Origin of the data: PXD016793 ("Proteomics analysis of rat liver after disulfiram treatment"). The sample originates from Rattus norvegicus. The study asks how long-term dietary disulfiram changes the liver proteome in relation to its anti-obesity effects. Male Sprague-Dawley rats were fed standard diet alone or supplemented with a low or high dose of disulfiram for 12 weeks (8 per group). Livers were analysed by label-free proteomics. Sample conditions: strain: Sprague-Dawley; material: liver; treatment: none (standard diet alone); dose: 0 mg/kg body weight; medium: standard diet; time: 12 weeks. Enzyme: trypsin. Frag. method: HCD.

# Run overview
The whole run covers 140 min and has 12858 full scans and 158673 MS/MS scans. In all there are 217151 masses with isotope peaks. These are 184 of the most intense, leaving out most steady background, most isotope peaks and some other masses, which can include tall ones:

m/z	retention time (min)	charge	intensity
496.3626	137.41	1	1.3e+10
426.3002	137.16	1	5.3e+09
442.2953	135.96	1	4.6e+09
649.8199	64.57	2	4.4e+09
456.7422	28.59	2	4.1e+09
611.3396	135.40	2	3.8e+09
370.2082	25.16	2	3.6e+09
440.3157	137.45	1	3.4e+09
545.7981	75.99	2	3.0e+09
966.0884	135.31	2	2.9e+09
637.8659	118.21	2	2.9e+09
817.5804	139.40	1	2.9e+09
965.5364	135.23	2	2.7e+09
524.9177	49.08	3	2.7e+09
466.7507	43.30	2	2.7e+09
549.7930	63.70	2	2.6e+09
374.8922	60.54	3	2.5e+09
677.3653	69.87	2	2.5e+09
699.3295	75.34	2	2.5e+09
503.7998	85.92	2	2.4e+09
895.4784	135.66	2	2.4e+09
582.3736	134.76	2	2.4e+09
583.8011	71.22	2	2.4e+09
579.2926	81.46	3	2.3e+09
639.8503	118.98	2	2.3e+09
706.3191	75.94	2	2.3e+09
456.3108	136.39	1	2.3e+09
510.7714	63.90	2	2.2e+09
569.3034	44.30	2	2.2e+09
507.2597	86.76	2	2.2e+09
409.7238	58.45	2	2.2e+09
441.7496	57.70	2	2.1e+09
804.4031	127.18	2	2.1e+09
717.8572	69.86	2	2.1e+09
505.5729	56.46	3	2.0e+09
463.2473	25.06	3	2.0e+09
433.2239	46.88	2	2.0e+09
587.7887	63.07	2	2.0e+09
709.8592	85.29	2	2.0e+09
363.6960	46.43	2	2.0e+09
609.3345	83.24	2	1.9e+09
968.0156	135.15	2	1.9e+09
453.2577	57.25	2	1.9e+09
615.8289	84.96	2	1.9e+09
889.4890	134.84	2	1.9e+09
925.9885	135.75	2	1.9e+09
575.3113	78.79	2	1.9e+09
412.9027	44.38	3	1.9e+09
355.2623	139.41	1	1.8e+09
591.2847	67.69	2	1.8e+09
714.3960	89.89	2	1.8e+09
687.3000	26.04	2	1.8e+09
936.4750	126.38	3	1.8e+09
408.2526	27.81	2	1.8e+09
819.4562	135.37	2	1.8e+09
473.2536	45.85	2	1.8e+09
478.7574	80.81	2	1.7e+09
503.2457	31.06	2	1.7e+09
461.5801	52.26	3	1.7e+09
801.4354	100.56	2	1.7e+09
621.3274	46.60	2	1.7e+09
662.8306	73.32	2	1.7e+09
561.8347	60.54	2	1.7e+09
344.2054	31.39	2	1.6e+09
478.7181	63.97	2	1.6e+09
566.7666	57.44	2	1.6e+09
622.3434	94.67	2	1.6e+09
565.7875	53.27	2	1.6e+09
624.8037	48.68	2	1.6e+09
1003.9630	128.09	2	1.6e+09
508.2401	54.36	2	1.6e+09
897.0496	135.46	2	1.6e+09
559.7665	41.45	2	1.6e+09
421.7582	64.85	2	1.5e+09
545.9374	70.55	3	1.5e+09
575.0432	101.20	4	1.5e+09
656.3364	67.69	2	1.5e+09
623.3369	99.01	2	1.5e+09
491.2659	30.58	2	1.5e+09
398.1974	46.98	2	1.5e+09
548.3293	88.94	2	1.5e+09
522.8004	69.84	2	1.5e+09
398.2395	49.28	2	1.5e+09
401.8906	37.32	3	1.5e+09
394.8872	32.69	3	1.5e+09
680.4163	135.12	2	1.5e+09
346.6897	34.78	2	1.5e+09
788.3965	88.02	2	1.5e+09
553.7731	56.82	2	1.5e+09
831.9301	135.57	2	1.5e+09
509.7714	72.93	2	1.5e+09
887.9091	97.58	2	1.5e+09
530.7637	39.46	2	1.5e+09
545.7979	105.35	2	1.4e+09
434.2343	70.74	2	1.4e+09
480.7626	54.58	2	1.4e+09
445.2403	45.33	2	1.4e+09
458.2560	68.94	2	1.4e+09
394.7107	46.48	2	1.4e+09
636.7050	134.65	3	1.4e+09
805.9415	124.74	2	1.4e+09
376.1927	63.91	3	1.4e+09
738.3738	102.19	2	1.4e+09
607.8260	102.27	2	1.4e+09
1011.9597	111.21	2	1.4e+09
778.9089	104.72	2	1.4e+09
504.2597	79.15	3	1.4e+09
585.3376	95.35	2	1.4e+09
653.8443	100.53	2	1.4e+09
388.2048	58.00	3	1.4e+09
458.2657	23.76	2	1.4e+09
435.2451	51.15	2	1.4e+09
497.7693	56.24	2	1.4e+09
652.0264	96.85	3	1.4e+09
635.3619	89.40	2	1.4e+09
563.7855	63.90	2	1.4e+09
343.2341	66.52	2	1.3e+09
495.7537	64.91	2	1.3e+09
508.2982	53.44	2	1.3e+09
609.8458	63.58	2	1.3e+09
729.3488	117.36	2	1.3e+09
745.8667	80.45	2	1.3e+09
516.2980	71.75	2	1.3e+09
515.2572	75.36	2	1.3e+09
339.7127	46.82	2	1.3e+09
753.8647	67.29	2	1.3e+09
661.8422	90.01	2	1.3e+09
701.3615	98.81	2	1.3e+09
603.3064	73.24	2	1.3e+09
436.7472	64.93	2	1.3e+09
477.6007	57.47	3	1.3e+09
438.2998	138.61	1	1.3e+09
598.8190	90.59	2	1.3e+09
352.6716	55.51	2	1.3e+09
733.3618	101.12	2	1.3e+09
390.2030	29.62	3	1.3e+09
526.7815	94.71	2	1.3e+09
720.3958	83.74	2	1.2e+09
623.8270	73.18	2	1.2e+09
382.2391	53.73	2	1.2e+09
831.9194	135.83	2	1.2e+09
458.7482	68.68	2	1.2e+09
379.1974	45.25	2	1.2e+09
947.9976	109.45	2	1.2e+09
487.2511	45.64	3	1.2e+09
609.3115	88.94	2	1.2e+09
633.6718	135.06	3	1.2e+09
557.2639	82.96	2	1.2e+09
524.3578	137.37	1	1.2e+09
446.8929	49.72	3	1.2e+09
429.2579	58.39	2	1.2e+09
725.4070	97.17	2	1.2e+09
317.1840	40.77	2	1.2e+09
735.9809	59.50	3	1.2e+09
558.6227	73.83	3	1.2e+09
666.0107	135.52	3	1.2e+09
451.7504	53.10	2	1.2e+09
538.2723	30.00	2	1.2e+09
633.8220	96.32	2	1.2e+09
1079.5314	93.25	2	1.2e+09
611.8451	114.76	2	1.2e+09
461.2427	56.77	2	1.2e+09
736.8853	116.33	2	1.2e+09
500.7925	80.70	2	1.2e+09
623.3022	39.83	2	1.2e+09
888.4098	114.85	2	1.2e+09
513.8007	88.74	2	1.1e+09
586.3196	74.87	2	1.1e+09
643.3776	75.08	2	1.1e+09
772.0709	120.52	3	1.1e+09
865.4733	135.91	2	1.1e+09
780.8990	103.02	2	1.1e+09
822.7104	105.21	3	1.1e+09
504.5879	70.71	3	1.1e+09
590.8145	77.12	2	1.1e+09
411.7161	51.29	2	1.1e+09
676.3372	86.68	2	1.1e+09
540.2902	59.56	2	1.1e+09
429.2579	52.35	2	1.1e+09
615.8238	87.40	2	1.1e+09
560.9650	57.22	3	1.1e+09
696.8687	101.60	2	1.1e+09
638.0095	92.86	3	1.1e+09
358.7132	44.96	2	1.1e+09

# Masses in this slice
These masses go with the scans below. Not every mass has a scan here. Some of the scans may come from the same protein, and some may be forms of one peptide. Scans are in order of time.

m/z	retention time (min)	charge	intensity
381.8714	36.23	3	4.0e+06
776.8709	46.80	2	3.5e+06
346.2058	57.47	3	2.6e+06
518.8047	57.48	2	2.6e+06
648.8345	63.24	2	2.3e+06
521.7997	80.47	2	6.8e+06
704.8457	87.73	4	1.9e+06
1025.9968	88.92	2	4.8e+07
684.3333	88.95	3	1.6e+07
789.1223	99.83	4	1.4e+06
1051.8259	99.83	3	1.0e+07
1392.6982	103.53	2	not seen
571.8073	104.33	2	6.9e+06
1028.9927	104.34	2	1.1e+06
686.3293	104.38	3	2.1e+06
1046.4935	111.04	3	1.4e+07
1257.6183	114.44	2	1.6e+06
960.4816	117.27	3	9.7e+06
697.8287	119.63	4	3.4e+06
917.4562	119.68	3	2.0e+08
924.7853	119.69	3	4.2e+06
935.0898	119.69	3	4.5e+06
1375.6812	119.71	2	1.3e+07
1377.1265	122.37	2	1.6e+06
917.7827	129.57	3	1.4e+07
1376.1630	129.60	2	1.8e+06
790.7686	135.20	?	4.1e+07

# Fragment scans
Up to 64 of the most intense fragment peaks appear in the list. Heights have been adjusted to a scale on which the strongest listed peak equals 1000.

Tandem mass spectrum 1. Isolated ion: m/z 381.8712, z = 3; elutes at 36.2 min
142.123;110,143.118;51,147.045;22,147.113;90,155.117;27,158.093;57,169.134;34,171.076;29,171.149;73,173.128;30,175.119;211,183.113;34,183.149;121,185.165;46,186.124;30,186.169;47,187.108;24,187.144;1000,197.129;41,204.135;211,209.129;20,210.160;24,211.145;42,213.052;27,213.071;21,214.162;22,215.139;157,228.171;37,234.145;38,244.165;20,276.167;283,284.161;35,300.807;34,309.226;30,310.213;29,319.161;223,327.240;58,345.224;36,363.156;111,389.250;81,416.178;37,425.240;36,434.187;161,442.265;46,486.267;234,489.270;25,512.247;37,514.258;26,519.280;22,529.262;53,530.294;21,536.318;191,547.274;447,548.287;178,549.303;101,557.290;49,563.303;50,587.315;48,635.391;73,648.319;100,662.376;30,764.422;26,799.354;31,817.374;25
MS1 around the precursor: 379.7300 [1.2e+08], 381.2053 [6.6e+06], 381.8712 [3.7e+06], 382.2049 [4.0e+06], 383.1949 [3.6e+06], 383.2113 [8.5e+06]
Peak assignments:
ion	m/z
b3-H2O++	155.117
y1-NH3+	158.093
y1+	175.119
y3-H2O++	186.124
b2-H2O+	210.160
b2-NH3+	211.145
b2+	228.171
y2+	276.167
b3-H2O+	309.226
b3-NH3+	310.213
b3+	327.240
y3+	389.250
b4-NH3+	425.240
b4+	442.265
y4+	486.267
b5+	557.290
y5+	587.315
y7-H2O+	799.354
y7+	817.374
Putative peptide: KVVDDTN[Ammonia-loss]ITR, moderate
Protein: Keratin, type I cytoskeletal 18 (Krt18, Q5BJY9) (or a close relative), if the peptide is right

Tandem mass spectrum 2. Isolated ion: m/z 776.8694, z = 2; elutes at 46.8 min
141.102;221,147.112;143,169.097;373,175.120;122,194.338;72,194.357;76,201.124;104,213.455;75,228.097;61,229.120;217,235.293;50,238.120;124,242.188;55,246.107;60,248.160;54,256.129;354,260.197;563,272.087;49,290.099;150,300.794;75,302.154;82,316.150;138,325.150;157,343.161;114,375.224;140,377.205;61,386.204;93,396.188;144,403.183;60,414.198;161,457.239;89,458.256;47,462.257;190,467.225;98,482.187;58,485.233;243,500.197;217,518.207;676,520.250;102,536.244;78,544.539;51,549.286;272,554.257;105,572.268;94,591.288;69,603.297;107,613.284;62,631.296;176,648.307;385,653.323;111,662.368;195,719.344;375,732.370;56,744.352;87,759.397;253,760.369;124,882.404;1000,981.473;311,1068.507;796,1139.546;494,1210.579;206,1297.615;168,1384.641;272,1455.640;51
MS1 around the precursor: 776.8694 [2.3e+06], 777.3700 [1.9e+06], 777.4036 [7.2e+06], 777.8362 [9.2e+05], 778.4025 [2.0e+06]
Peak assignments:
ion	m/z
a2+	141.102
b2+	169.097
y1+	175.120
internal ASS-H2O	228.097
b3-H2O+	238.120
internal ASS	246.107
b3+	256.129
b4-H2O+	325.150
b4+	343.161
a5+	386.204
b5-H2O+	396.188
b5+	414.198
a6+	457.239
b6-H2O+	467.225
b6+	485.233
y6+	520.250
b7-H2O+	554.257
b7+	572.268
y7+	591.288
y8+	648.307
b8-H2O+	653.323
y9+	719.344
y10+	882.404
y11+	981.473
y12+	1068.507
y13+	1139.546
y14+	1210.579
y15+	1297.615
y16+	1384.641
Putative peptide: PASSAASVYAGAGGSGSR, very high
Protein: Keratin, type I cytoskeletal 18 (Krt18, Q5BJY9) (or a close relative)

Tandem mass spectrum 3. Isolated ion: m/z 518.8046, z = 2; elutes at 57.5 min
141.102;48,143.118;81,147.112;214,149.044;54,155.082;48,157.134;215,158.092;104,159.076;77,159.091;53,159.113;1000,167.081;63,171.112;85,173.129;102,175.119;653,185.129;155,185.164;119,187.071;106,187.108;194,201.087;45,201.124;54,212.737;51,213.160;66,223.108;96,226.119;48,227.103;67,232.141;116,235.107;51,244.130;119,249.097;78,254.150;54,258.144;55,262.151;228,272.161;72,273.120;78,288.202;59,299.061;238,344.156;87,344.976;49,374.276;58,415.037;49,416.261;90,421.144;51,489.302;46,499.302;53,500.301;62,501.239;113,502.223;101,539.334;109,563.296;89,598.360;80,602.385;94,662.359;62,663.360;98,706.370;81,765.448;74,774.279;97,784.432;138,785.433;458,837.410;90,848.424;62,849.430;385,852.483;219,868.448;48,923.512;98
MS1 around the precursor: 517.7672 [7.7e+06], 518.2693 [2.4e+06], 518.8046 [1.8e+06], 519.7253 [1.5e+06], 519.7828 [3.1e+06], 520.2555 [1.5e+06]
Peak assignments:
ion	m/z
y1+	147.112
a2+	157.134
b2+	185.129
b3-H2O+	254.150
b3+	272.161
y3+	374.276
y4+	489.302
y5+	602.385
y6+	765.448
y7+	852.483
y8+	923.512
Putative peptide: LASYLDKVK, very high
Protein: Keratin, type I cytoskeletal 18 (Krt18, Q5BJY9) (or a close relative)

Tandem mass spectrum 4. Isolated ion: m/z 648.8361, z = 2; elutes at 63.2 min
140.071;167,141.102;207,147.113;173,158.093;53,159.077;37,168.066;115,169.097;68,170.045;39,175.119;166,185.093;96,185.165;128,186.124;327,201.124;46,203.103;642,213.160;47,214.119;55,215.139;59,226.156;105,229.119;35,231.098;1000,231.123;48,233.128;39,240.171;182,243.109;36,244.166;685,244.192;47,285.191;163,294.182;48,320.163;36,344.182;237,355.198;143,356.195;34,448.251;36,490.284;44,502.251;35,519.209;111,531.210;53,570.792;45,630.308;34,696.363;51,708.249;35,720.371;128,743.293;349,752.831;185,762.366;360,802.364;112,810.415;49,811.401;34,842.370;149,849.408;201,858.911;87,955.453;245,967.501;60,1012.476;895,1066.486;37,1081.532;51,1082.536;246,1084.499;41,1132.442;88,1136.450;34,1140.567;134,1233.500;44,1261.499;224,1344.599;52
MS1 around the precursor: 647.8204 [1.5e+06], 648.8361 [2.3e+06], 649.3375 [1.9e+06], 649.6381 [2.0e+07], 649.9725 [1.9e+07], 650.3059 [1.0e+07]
Peak assignments:
ion	m/z
y1-NH3+	158.093
y1+	175.119
b2+	285.191
b3+	448.251
y4+	490.284
y9++	570.792
y6+	720.371
y7+	849.408
y8+	1012.476
y9+	1140.567
Putative peptide: [Carbamidomethyl]-VKYETELAMR, moderate / VK[Carbamidomethyl]YETELAMR, very low
Protein: Keratin, type I cytoskeletal 18 (Krt18, Q5BJY9) (or a close relative), if the peptide is right

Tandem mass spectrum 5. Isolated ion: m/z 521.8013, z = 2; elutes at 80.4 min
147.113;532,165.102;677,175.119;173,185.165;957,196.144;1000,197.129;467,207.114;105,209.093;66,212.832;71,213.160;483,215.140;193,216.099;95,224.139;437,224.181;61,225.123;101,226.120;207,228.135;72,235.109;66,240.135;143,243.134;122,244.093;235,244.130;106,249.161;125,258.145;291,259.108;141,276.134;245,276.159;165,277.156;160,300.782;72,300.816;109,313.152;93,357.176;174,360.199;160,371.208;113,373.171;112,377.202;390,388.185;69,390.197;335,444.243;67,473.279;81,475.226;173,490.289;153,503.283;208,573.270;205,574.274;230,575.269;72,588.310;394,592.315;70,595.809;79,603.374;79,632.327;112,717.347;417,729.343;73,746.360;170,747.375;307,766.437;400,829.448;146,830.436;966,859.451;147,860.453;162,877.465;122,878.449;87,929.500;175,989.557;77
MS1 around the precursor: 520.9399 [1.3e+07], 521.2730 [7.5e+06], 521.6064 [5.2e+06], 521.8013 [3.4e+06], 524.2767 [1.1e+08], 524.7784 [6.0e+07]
Peak assignments:
ion	m/z
y1+	175.119
a2+	185.165
b2+	213.160
y3+	360.199
y4+	475.226
y5+	588.310
y6+	717.347
y7+	830.436
y8+	929.500
Putative peptide: IVLQ[Deamidated]IDNAR, moderate / VILEIDNAR, very low / IVLEIDNAR, very low
Protein: Keratin, type I cytoskeletal 18 (Krt18, Q5BJY9) (or a close relative), if the peptide is right

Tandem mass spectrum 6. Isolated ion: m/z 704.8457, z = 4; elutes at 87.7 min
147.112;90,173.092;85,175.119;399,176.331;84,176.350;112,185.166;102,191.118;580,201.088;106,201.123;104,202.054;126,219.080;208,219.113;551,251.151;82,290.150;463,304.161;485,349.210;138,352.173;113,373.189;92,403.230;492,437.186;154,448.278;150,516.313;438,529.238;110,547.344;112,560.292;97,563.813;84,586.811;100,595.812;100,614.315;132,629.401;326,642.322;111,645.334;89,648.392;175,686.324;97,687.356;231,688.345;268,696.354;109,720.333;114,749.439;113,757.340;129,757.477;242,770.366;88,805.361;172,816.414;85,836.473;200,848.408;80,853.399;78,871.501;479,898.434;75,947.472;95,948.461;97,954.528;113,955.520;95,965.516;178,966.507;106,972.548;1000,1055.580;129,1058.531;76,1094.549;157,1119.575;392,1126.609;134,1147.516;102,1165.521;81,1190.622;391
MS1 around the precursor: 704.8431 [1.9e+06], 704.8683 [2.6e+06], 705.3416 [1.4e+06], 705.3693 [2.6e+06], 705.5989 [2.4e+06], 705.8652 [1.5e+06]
Peak assignments:
ion	m/z
y1+	147.112
y3+	349.210
y4+	448.278
b4+	529.238
y5+	547.344
y11-NH3++	595.812
b5+	642.322
y6+	648.392
y17+++	687.356
y7+	749.439
b6+	757.340
b12++	805.361
y8+	836.473
b13-NH3++	853.399
y9+	965.516
y10+	1094.549
y11-NH3+	1190.622
Putative peptide: NREELDKYW[Dioxidation]SQQIEESTTVVTTK, moderate
Protein: Keratin, type I cytoskeletal 18 (Krt18, Q5BJY9) (or a close relative), if the peptide is right

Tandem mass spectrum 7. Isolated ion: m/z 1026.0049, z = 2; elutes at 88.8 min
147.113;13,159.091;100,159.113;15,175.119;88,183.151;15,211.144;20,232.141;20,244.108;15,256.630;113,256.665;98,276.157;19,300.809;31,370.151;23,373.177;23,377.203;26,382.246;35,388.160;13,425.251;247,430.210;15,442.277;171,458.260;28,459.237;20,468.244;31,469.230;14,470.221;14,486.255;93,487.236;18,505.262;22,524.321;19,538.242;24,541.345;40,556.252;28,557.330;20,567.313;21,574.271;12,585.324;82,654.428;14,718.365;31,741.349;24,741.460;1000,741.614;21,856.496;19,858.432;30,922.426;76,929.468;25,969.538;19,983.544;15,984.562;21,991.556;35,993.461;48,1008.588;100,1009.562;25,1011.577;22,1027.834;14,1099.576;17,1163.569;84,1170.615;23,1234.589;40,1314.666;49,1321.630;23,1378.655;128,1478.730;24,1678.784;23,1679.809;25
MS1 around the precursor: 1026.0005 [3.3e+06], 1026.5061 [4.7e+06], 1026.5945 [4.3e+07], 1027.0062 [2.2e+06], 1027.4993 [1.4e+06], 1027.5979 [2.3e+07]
Peak assignments:
ion	m/z
y1+	147.113
imm W	159.091
a2+	159.113
y2+	276.157
y3+	377.203
internal WGGS	388.160
b4+	430.210
a5+	459.237
b5+	487.236
y4+	505.262
b6-H2O+	556.252
b6+	574.271
y7+	718.365
y9-CH4SO+	858.432
y9+	922.426
y10-CH4SO+	929.468
y10+	993.461
y12-CH4SO+	1099.576
y12+	1163.569
y13-CH4SO+	1170.615
y13+	1234.589
y15-CH4SO+	1314.666
y14+	1321.630
y15+	1378.655
y19+	1678.784
Putative peptide: SVWGGSVGSAGLAGM[Oxidation]GGVQTEK, high
Protein: Keratin, type I cytoskeletal 18 (Krt18, Q5BJY9) (or a close relative)

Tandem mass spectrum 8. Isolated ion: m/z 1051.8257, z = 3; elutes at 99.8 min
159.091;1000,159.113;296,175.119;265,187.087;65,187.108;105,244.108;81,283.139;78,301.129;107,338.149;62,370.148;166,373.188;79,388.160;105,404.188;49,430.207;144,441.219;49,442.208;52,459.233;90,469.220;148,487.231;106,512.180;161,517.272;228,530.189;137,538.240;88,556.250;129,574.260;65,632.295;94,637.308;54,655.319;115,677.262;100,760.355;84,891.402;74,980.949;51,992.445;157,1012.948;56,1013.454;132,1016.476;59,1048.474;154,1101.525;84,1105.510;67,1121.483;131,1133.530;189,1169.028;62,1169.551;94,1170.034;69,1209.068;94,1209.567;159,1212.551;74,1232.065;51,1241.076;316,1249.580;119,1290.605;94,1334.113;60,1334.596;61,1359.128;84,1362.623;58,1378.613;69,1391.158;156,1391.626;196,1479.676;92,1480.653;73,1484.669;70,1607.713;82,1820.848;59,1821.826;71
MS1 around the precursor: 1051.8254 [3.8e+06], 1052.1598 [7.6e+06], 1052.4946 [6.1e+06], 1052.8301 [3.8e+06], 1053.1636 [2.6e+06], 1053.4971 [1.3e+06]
Compared with scan 7, the neutral mass is about 1102.46 Da heavier. Shared peaks include scan 7's b4+, b5+ and b6+. Moved by the same mass: scan 7's y1+ to 1249.580 (y10+ here), y2+ to 1378.613 (y11+ here), y3+ to 1479.676 (y12+ here), y4+ to 1607.713 (y13+ here), y7+ to 1820.848 (y16+ here).
Peak assignments:
ion	m/z
imm W	159.091
a2+	159.113
y1+	175.119
b2+	187.108
internal WG	244.108
internal WGG	301.129
b3+	373.188
internal WGGS	388.160
y3+	404.188
b4+	430.207
a5+	459.233
b5-H2O+	469.220
b5+	487.231
y4+	517.272
b6-H2O+	556.250
b6+	574.260
y5+	632.295
b7-H2O+	655.319
y6+	760.355
y7+	891.402
y18-CH4SO++	980.949
y8+	992.445
y18++	1012.948
y18++ M+1	1013.454
y19-CH4SO++	1016.476
y19++	1048.474
y21-CH4SO++	1101.525
y9+	1121.483
y21++	1133.530
y22++	1169.028
y24-CH4SO++	1209.068
y24-CH4SO++ M+1	1209.567
y23++	1212.551
y24-H2O++	1232.065
y24++	1241.076
y10+	1249.580
y25++	1290.605
y26++	1334.113
y27++	1362.623
y11+	1378.613
y28++	1391.158
y12+	1479.676
y13+	1607.713
y16+	1820.848
Putative peptide: SVWGGSVGSAGLAGM[Oxidation]GGVQTEKETMQDLNDR, very high
Protein: Keratin, type I cytoskeletal 18 (Krt18, Q5BJY9) (or a close relative)

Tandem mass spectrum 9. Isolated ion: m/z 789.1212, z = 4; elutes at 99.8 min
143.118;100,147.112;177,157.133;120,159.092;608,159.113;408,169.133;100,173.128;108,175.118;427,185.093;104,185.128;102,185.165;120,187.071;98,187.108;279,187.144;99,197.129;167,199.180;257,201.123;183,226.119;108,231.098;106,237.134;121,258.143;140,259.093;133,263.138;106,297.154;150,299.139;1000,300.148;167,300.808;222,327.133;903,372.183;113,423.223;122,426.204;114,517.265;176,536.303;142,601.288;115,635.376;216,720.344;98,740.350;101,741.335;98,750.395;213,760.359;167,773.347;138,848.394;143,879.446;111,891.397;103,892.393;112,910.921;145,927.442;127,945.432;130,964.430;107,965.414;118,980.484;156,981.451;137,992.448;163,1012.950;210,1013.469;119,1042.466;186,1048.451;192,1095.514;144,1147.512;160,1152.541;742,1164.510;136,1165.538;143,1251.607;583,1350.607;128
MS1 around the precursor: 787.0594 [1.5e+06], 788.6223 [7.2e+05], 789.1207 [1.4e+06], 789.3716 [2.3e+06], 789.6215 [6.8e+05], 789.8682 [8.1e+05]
Same neutral mass as scan 8, in a different charge state and at about the same time. Shared peaks include scan 8's b2+, y1+, y4+, y6+, y7+, y8+ and y18++.
Peak assignments:
ion	m/z
imm W	159.092
a2+	159.113
y1+	175.118
b2+	187.108
y4+	517.265
y12++	740.350
y6+	760.359
y7+	891.397
y7+ M+1	892.393
y16++	910.921
b11-H2O+	927.442
b11+	945.432
y8+	992.448
y18++	1012.950
Putative peptide: SVWGGSVGSAGLAGM[Oxidation]GGVQTEKETMQDLNDR, high
Protein: Keratin, type I cytoskeletal 18 (Krt18, Q5BJY9) (or a close relative)

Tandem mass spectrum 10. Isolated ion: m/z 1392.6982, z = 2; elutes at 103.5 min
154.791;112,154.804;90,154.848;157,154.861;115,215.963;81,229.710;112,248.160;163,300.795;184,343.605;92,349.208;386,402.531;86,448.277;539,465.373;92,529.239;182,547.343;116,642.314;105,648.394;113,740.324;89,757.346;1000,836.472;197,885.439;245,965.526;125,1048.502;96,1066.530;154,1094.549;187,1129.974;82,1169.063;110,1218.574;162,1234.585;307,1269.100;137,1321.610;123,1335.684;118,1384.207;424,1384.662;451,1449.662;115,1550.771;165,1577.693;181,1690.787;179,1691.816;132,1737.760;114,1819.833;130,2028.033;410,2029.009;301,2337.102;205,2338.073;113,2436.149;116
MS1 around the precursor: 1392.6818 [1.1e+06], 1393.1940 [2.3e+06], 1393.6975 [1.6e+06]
Peak assignments:
ion	m/z
y2+	248.160
y3+	349.208
y4+	448.277
b4+	529.239
y5+	547.343
b5+	642.314
y6+	648.394
b6-NH3+	740.324
b6+	757.346
y8+	836.472
b7+	885.439
y9+	965.526
b8+	1048.502
y10+	1094.549
b19++	1169.063
b20++	1218.574
b9+	1234.585
b21++	1269.100
b10+	1321.610
y12+	1335.684
b11+	1449.662
y14+	1550.771
b13+	1690.787
b14+	1819.833
y17+	2028.033
b19+	2337.102
b20+	2436.149
Putative peptide: NREELDKYWSQQIEESTTVVTTK, high
Protein: Keratin, type I cytoskeletal 18 (Krt18, Q5BJY9) (or a close relative)

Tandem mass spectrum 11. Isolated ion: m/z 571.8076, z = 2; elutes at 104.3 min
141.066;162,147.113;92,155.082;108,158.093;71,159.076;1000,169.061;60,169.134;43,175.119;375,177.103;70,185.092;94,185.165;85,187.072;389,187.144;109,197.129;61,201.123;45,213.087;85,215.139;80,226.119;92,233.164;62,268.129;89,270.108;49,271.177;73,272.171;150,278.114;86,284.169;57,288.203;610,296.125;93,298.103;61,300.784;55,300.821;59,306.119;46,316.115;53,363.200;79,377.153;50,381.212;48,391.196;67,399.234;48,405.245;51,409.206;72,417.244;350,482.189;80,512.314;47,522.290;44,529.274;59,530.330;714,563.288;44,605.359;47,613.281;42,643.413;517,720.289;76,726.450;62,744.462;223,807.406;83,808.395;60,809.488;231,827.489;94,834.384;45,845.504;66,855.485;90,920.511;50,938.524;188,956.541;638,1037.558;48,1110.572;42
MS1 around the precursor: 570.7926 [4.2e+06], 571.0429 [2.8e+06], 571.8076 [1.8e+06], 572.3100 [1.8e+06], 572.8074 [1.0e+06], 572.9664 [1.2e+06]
Peak assignments:
ion	m/z
y1-NH3+	158.093
a2+	159.076
b2-H2O+	169.061
y1+	175.119
internal T[Dehydrated]T	185.092
b2+	187.072
internal TL-CO	187.144
internal TL-H2O	197.129
internal ET[Dehydrated]	213.087
internal TL	215.139
y2-NH3+	271.177
y2+	288.203
b3-H2O+	298.103
b3+	316.115
y3-H2O+	399.234
y7-H2O++	405.245
y3+	417.244
b5-H2O+	482.189
y4+	530.330
p-NH3++	563.288
b6+	613.281
y5+	643.413
y6-H2O+	726.450
y6+	744.462
y7-H2O+	809.488
y8-H2O+	938.524
y8+	956.541
Putative peptide: DAET[Dehydrated]TLLELR, moderate / DAE[Dehydrated]TTLLELR, very low
Protein: Keratin, type I cytoskeletal 18 (Krt18, Q5BJY9) (or a close relative)

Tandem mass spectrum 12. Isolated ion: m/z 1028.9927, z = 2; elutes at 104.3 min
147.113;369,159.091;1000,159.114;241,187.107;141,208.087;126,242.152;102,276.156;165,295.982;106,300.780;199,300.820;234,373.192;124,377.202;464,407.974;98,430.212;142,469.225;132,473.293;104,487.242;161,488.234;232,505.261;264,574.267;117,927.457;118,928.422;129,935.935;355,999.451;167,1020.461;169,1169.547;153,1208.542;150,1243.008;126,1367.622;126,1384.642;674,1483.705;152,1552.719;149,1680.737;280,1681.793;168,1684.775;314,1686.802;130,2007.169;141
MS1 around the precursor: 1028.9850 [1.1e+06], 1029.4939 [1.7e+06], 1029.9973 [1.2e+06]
Peak assignments: none
Putative peptide: unknown

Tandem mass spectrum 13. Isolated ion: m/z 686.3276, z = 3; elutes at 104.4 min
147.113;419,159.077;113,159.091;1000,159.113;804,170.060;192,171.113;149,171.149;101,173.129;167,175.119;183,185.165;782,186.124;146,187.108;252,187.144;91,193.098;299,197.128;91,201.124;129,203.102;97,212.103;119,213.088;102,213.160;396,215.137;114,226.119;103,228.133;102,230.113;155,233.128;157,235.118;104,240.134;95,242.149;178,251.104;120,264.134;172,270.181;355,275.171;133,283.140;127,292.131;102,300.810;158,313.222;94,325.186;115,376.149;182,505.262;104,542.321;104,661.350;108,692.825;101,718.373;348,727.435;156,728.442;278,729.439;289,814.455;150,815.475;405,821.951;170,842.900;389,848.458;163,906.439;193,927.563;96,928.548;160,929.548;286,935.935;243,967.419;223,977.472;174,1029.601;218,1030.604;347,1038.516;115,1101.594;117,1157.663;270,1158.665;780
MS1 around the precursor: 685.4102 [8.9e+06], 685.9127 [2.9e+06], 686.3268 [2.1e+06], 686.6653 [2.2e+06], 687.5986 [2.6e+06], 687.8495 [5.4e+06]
Peak assignments: none
Putative peptide: unassigned

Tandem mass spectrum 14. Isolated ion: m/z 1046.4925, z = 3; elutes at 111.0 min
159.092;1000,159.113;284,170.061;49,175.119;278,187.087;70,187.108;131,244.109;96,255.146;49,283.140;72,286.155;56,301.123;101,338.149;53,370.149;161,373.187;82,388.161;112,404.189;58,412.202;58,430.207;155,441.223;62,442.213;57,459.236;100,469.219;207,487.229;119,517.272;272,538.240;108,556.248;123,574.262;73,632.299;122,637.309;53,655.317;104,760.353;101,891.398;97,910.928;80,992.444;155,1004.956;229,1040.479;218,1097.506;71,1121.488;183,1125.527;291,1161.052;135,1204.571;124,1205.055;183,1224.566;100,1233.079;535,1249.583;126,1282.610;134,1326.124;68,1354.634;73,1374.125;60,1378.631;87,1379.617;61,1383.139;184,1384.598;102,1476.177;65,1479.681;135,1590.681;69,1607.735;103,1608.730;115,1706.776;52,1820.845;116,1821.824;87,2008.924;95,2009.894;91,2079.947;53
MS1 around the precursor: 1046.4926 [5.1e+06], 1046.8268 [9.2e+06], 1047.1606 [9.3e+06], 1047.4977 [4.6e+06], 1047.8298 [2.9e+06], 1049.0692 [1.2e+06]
Against scan 8, the neutral mass is about 16.00 Da lighter. Shared peaks include scan 8's y7+, y8+, y9+, y10+, y11+, y12+, y13+ and y16+. Moved by the same mass, divided by the ion's charge: scan 8's y18++ to 1004.956, y19++ to 1040.479, y21++ to 1125.527, y22++ to 1161.052, y23++ to 1204.571.
Peak assignments:
ion	m/z
imm W	159.092
a2+	159.113
y1+	175.119
b2+	187.108
internal WG	244.109
internal VW	286.155
b3+	373.187
internal WGGS	388.161
y3+	404.189
b4-H2O+	412.202
b4+	430.207
a5+	459.236
b5-H2O+	469.219
b5+	487.229
y4+	517.272
b6-H2O+	556.248
b6+	574.262
y5+	632.299
b7-H2O+	655.317
y6+	760.353
y7+	891.398
y16++	910.928
y8+	992.444
y18++	1004.956
y19++	1040.479
y9+	1121.488
y21++	1125.527
y22++	1161.052
y23++	1204.571
y24-NH3++	1224.566
y24++	1233.079
y10+	1249.583
y25++	1282.610
y26++	1326.124
y27++	1354.634
y28-H2O++	1374.125
y11+	1378.631
y28++	1383.139
y29++	1476.177
y12+	1479.681
y13+	1607.735
y13+ M+1	1608.730
y16+	1820.845
y18+	2008.924
y19+	2079.947
Putative peptide: SVWGGSVGSAGLAGMGGVQTEKETMQDLNDR, very high
Protein: Keratin, type I cytoskeletal 18 (Krt18, Q5BJY9) (or a close relative)

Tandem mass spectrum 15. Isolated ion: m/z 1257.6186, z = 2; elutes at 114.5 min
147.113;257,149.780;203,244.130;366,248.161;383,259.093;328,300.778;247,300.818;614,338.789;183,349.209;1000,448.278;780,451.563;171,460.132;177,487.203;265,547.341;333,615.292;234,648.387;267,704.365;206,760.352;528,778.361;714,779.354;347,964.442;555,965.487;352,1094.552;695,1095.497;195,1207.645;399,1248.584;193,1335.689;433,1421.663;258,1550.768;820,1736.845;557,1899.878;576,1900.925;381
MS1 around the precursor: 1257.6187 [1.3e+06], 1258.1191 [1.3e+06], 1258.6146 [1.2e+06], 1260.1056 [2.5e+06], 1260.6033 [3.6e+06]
Relative to scan 10, this peptide measures about 270.16 Da lighter. The peaks in common include scan 10's y2+, y3+, y4+, y5+, y6+, y10+, y12+ and y14+. Shifted by that mass: that scan's b7+ to 615.292 (b5+ here), b8+ to 778.361 (b6+ here), b9+ to 964.442 (b7+ here).
Peak assignments:
ion	m/z
y1+	147.113
internal DK	244.130
y2+	248.161
b2+	259.093
y3+	349.209
y4+	448.278
b4+	487.203
y5+	547.341
b5+	615.292
y6+	648.387
b6-H2O+	760.352
b6+	778.361
b7+	964.442
y10+	1094.552
y11+	1207.645
y12+	1335.689
y14+	1550.768
y15+	1736.845
Putative peptide: EELDKYWSQQIEESTTVVTTK, very high
Protein: Keratin, type I cytoskeletal 18 (Krt18, Q5BJY9) (or a close relative)

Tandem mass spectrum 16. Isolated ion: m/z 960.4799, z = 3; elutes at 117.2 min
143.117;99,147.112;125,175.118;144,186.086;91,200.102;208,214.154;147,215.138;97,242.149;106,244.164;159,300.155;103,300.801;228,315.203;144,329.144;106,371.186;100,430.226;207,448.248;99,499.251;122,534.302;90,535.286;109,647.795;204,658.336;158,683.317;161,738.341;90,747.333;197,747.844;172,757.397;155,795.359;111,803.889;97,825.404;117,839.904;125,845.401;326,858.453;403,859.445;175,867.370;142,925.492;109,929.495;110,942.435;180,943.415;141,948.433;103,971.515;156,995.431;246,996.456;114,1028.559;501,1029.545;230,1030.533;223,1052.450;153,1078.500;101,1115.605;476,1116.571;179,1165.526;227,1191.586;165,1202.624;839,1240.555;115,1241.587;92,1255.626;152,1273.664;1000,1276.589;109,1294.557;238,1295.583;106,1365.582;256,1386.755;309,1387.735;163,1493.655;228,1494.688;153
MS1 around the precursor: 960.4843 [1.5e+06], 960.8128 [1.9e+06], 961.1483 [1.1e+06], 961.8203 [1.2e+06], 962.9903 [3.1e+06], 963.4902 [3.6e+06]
Peak assignments:
ion	m/z
y1+	147.112
internal QG	186.086
internal AQ	200.102
internal QI-CO	214.154
internal LT	215.138
internal QI	242.149
y2+	244.164
internal GLE	300.155
y3+	315.203
internal EAQ	329.144
y4+	430.226
b11++	647.795
y6+	658.336
b12++	683.317
b13-H2O++	738.341
b13++	747.333
y7+	757.397
b14-NH3++	795.359
b14++	803.889
y8+	858.453
b7+	867.370
b8+	995.431
y10+	1028.559
b9+	1052.450
y11+	1115.605
b10+	1165.526
y12+	1202.624
y24-NH3++	1241.587
y13-H2O+	1255.626
y13+	1273.664
b11-H2O+	1276.589
b11+	1294.557
y14+	1386.755
b13+	1493.655
Putative peptide: KN[Deamidated]HEEEVQGLEAQIASSGLTVEVDAPK, moderate / KNHEEEVQ[Deamidated]GLEAQIASSGLTVEVDAPK, very low
Protein: Keratin, type I cytoskeletal 18 (Krt18, Q5BJY9) (or a close relative), if the peptide is right

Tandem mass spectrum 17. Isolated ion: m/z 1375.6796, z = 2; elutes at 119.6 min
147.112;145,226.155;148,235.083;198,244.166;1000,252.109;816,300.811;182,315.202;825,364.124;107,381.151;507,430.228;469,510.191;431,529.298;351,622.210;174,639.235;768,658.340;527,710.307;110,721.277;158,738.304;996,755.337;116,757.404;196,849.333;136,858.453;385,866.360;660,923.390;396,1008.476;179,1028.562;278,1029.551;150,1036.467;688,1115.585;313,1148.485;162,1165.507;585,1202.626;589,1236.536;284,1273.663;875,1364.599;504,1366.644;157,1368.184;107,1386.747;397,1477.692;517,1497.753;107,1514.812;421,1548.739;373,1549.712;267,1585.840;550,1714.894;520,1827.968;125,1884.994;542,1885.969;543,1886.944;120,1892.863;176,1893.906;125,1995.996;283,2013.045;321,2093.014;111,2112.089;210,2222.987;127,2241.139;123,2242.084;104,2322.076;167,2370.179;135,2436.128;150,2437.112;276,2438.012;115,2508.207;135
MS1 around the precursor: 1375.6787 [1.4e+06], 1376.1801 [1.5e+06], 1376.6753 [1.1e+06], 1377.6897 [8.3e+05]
Peak assignments:
ion	m/z
y1+	147.112
y2-H2O+	226.155
b2-NH3+	235.083
y2+	244.166
b2+	252.109
y3+	315.202
b3-NH3+	364.124
b3+	381.151
y4+	430.228
b4+	510.191
y5+	529.298
b5-NH3+	622.210
b5+	639.235
y6+	658.340
a6+	710.307
b6-NH3+	721.277
b6+	738.304
y7+	757.404
b7-NH3+	849.333
y8+	858.453
b7+	866.360
b8+	923.390
a9+	1008.476
y10+	1028.562
b9+	1036.467
y11+	1115.585
b10-NH3+	1148.485
b10+	1165.507
y12+	1202.626
b11+	1236.536
y13+	1273.663
b12+	1364.599
y14+	1386.747
b13+	1477.692
y15+	1514.812
b14+	1548.739
y16+	1585.840
y17+	1714.894
y18+	1827.968
y19+	1884.994
y20-NH3+	1995.996
y20+	2013.045
b20+	2093.014
y21+	2112.089
y22+	2241.139
y23+	2370.179
b23+	2436.128
b23+ M+1	2437.112
Putative peptide: NHEEEVQGLEAQIASSGLTVEVDAPK, very high
Protein: Keratin, type I cytoskeletal 18 (Krt18, Q5BJY9) (or a close relative)

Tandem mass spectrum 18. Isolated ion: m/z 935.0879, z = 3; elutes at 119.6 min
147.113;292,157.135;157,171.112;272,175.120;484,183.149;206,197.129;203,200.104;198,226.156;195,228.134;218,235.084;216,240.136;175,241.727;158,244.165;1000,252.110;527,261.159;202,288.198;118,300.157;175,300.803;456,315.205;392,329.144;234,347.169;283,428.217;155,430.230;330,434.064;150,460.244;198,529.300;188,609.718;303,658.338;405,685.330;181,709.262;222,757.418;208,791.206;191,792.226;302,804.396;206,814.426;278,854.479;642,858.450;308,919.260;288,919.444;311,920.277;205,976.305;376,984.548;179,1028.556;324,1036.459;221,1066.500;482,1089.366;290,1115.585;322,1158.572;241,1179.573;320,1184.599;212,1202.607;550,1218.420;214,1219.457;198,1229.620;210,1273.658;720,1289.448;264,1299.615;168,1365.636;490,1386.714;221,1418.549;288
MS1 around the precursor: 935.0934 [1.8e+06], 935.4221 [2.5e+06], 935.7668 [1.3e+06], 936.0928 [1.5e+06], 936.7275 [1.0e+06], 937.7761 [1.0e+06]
Compared with scan 17, the neutral mass is about 52.90 Da heavier. The peaks in common include that scan's y5+, y6+, y7+, y8+, y10+, y11+, y12+ and y13+. Moved by the same mass: that scan's b6+ to 791.206, b7+ to 919.260, b8+ to 976.305, b9+ to 1089.366, b10+ to 1218.420.
Peak assignments:
ion	m/z
y1+	147.113
internal GL	171.112
internal AQ	200.104
y2-H2O+	226.156
internal VQ	228.134
b2-NH3+	235.084
y2+	244.165
b2+	252.110
internal GLE	300.157
y3+	315.205
internal EAQ	329.144
y4+	430.230
b3+	434.064
y5+	529.300
b10++	609.718
y6+	658.338
b12++	709.262
y7+	757.418
b6+	791.206
y8+	858.450
b7+	919.260
b8+	976.305
y10+	1028.556
b9+	1089.366
y11+	1115.585
y12-H2O+	1184.599
y12+	1202.607
b10+	1218.420
y13+	1273.658
b11+	1289.448
Putative peptide: NHEEEVQGLEAQIASSGLTVEVDAPK and an iron(III) ion in place of three protons (+52.911 Da), position not fixed by the fragments, high
Protein: Keratin, type I cytoskeletal 18 (Krt18, Q5BJY9) (or a close relative)

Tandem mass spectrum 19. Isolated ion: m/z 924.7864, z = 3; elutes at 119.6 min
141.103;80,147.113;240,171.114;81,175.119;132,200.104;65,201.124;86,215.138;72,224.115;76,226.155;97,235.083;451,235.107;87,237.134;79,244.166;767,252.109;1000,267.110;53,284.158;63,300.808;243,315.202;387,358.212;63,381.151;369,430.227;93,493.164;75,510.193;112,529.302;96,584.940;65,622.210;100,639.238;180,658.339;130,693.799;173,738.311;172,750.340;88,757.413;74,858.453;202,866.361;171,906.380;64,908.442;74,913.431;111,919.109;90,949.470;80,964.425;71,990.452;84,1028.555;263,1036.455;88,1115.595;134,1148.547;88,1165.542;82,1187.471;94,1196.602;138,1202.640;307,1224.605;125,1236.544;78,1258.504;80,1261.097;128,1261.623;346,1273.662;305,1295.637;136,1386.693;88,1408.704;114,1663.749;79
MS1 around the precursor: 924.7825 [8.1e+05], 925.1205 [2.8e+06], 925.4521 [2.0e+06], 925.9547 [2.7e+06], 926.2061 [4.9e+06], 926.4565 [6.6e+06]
Against scan 17, the neutral mass is about 21.99 Da heavier. The peaks in common include scan 17's y5+, y6+, y7+, y8+, y10+, y11+, y12+ and y13+.
Peak assignments:
ion	m/z
y1+	147.113
internal GL	171.114
internal AQ	200.104
internal TV	201.124
internal LT	215.138
a2+	224.115
y2-H2O+	226.155
b2-NH3+	235.083
y2+	244.166
b2+	252.109
internal HE	267.110
y3+	315.202
b3+	381.151
y4+	430.227
b4-NH3+	493.164
b4+	510.193
y5+	529.302
b5-NH3+	622.210
b5+	639.238
y6+	658.339
b12++	693.799
b6+	738.311
b13++	750.340
y7+	757.413
y8+	858.453
b7+	866.361
p-NH3+++	919.109
y10+	1028.555
b9+	1036.455
y11+	1115.595
y23++	1196.602
y12+	1202.640
y24++	1261.097
y13+	1273.662
Putative peptide: NHEEEVQGLEAQIASSGLTVEVDAPK + a sodium ion in place of a proton (+21.982 Da) (site open), high
Protein: Keratin, type I cytoskeletal 18 (Krt18, Q5BJY9) (or a close relative)

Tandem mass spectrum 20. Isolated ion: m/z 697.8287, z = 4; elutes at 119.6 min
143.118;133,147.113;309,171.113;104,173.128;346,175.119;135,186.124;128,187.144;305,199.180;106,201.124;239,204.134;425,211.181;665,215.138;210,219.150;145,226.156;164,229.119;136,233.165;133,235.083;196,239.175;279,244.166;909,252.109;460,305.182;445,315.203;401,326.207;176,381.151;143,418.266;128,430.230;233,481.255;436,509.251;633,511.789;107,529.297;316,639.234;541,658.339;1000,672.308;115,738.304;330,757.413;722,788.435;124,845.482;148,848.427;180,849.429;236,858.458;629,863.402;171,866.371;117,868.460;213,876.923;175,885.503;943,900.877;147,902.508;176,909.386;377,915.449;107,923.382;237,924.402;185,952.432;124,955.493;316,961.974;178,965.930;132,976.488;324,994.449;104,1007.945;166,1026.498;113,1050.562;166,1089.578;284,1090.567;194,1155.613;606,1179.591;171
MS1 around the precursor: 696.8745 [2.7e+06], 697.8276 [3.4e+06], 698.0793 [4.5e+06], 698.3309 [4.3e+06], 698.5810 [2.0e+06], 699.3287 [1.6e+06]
Relative to scan 17, the neutral mass is about 37.94 Da heavier. The peaks in common include that scan's y1+, y2+, y3+, y4+, y5+, y6+, y7+ and y8+.
Peak assignments:
ion	m/z
internal GL-CO	143.118
y1+	147.113
internal GL	171.113
internal TV-CO	173.128
internal LT-CO	187.144
internal TV	201.124
internal LT	215.138
y2-H2O+	226.156
internal EV	229.119
b2-NH3+	235.083
y2+	244.166
b2+	252.109
y3+	315.203
b3+	381.151
y4+	430.230
y5+	529.297
b5+	639.234
y6+	658.339
b6+	738.304
y7+	757.413
y8+	858.458
b7+	866.371
y17++	876.923
b17-NH3++	900.877
b17++	909.386
b8+	923.382
y19++	961.974
b18++	965.930
b19-NH3++	1007.945
Putative peptide: NHEEEVQGLEAQIASSGLTVEVDAPK with a calcium ion in place of two protons (+37.947 Da); the site is not settled, high
Protein: Keratin, type I cytoskeletal 18 (Krt18, Q5BJY9) (or a close relative)

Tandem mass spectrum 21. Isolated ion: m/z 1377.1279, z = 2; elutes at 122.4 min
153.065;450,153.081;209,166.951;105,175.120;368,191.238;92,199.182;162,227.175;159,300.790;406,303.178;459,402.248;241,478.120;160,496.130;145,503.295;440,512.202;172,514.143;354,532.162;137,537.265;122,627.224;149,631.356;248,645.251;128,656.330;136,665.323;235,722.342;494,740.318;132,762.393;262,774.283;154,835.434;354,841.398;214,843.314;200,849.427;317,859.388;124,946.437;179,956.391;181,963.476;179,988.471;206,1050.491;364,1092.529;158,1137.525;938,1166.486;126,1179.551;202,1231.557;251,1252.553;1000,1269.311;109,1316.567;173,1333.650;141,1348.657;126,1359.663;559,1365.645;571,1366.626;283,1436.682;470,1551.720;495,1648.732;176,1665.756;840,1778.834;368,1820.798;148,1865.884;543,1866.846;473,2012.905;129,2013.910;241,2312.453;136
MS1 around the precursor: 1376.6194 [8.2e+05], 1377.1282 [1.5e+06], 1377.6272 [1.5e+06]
Peak assignments:
ion	m/z
y1+	175.120
a2+	199.182
b2+	227.175
y2+	303.178
y3+	402.248
y4+	503.295
y5+	631.356
y6+	762.393
y7+	849.427
y8-NH3+	946.437
y8+	963.476
y9+	1050.491
y10+	1137.525
y11+	1252.553
y12+	1365.645
y13+	1436.682
Putative peptide: LLEDGEDFGLNNALDSSNSMQTVQR, high
Protein: a variant or close relative of Keratin, type I cytoskeletal 18 (Krt18, Q5BJY9)

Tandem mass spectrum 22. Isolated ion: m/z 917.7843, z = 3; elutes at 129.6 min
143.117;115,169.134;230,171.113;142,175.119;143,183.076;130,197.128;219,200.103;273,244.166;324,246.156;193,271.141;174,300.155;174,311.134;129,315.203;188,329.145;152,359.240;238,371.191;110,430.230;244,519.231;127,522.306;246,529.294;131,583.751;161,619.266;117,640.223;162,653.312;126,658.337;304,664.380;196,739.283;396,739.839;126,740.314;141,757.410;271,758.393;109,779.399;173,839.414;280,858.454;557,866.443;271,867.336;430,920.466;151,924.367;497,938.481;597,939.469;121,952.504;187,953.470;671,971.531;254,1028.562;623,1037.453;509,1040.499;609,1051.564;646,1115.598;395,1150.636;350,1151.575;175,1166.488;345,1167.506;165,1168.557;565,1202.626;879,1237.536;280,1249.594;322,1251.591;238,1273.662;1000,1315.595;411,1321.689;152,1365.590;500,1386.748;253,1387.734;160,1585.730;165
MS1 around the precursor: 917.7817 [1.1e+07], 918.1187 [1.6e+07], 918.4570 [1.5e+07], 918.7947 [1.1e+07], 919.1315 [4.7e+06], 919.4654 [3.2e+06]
Relative to scan 17, the neutral mass is about 0.99 Da heavier. Recurring here: that scan's y6+, y7+, y8+, y10+, y11+, y12+, y13+ and y14+. Moved by the same mass: that scan's b5+ to 640.223, b6+ to 739.283, b7+ to 867.336, b8+ to 924.367, b9+ to 1037.453.
Peak assignments:
ion	m/z
internal GL-CO	143.117
internal GL	171.113
internal AQ	200.103
y2+	244.166
internal GLE	300.155
internal EAQ-H2O	311.134
y3+	315.203
internal EAQ	329.145
internal GLEA	371.191
y4+	430.230
b9++	519.231
y5+	529.294
b10++	583.751
b11++	619.266
b5+	640.223
y6+	658.337
b6+	739.283
b13++	739.839
y7+	757.410
y8+	858.454
b7+	867.336
b8+	924.367
y9+	971.531
y10+	1028.562
b9+	1037.453
y11+	1115.598
b10+	1166.488
y12+	1202.626
b11+	1237.536
y13+	1273.662
b12+	1365.590
y14+	1386.748
Putative peptide: N[Deamidated]HEEEVQGLEAQIASSGLTVEVDAPK, high
Protein: Keratin, type I cytoskeletal 18 (Krt18, Q5BJY9) (or a close relative)

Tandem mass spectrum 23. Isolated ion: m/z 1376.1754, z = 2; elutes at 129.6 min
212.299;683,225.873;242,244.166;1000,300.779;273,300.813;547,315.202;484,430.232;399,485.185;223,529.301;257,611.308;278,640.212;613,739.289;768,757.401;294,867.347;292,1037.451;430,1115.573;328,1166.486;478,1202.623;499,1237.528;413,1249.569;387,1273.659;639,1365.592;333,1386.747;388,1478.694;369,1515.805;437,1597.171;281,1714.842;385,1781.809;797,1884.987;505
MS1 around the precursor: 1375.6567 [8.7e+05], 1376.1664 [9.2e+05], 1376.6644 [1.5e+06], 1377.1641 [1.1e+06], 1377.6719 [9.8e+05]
Same neutral mass as scan 22, in a different charge state and at about the same time. The peaks in common include scan 22's y2+, y3+, y4+, y5+, y7+, y12+, y13+ and y14+.
Peak assignments:
ion	m/z
y2+	244.166
y3+	315.202
y4+	430.232
y5+	529.301
b5+	640.212
b6+	739.289
y7+	757.401
b7+	867.347
b9+	1037.451
b10+	1166.486
y12+	1202.623
b11+	1237.528
y13+	1273.659
b12+	1365.592
y14+	1386.747
y19+	1884.987
Putative peptide: N[Deamidated]HEEEVQGLEAQIASSGLTVEVDAPK, very high
Protein: Keratin, type I cytoskeletal 18 (Krt18, Q5BJY9) (or a close relative)

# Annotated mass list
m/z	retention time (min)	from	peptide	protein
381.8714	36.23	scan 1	KVVDDTN[Ammonia-loss]ITR (uncertain)	Krt18 (or a close relative), if the peptide is right
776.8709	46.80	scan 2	PASSAASVYAGAGGSGSR	Krt18 (or a close relative)
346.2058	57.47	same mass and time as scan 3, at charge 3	LASYLDKVK	Krt18 (or a close relative)
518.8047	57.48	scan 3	LASYLDKVK	Krt18 (or a close relative)
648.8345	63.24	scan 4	[Carbamidomethyl]-VKYETELAMR (uncertain)	Krt18 (or a close relative), if the peptide is right
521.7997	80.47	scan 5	IVLQ[Deamidated]IDNAR (uncertain)	Krt18 (or a close relative), if the peptide is right
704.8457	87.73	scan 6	NREELDKYW[Dioxidation]SQQIEESTTVVTTK (uncertain)	Krt18 (or a close relative), if the peptide is right
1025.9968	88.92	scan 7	SVWGGSVGSAGLAGM[Oxidation]GGVQTEK	Krt18 (or a close relative)
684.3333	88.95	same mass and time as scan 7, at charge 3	SVWGGSVGSAGLAGM[Oxidation]GGVQTEK	Krt18 (or a close relative)
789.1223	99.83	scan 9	SVWGGSVGSAGLAGM[Oxidation]GGVQTEKETMQDLNDR	Krt18 (or a close relative)
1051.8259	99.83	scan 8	SVWGGSVGSAGLAGM[Oxidation]GGVQTEKETMQDLNDR	Krt18 (or a close relative)
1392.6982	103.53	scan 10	NREELDKYWSQQIEESTTVVTTK	Krt18 (or a close relative)
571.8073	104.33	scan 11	DAET[Dehydrated]TLLELR (site uncertain)	Krt18 (or a close relative)
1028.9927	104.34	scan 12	no label	-
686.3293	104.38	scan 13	no label	-
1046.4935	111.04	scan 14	SVWGGSVGSAGLAGMGGVQTEKETMQDLNDR	Krt18 (or a close relative)
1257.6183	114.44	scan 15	EELDKYWSQQIEESTTVVTTK	Krt18 (or a close relative)
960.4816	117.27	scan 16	KN[Deamidated]HEEEVQGLEAQIASSGLTVEVDAPK (uncertain)	Krt18 (or a close relative), if the peptide is right
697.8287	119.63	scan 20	NHEEEVQGLEAQIASSGLTVEVDAPK plus a calcium ion in place of two protons (+37.947 Da), site not determined	Krt18 (or a close relative)
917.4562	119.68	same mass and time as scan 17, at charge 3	NHEEEVQGLEAQIASSGLTVEVDAPK	Krt18 (or a close relative)
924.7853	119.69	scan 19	NHEEEVQGLEAQIASSGLTVEVDAPK plus a sodium ion in place of a proton (+21.982 Da), site not determined	Krt18 (or a close relative)
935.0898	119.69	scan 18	NHEEEVQGLEAQIASSGLTVEVDAPK, carrying an iron(III) ion in place of three protons (+52.911 Da) at an undetermined site	Krt18 (or a close relative)
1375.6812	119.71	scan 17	NHEEEVQGLEAQIASSGLTVEVDAPK	Krt18 (or a close relative)
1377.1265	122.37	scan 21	LLEDGEDFGLNNALDSSNSMQTVQR	a variant or close relative of Krt18
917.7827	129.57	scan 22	N[Deamidated]HEEEVQGLEAQIASSGLTVEVDAPK	Krt18 (or a close relative)
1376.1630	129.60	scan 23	N[Deamidated]HEEEVQGLEAQIASSGLTVEVDAPK	Krt18 (or a close relative)
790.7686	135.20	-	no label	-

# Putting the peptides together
- Scans 2, 3, 7, 8, 9, 10, 11, 14, 15, 17, 18, 19, 20, 21, 22 and 23: 9 peptides of Keratin, type I cytoskeletal 18 (Krt18, Q5BJY9) or of its close relatives. Scans 1, 4, 5, 6 and 16 may belong here too.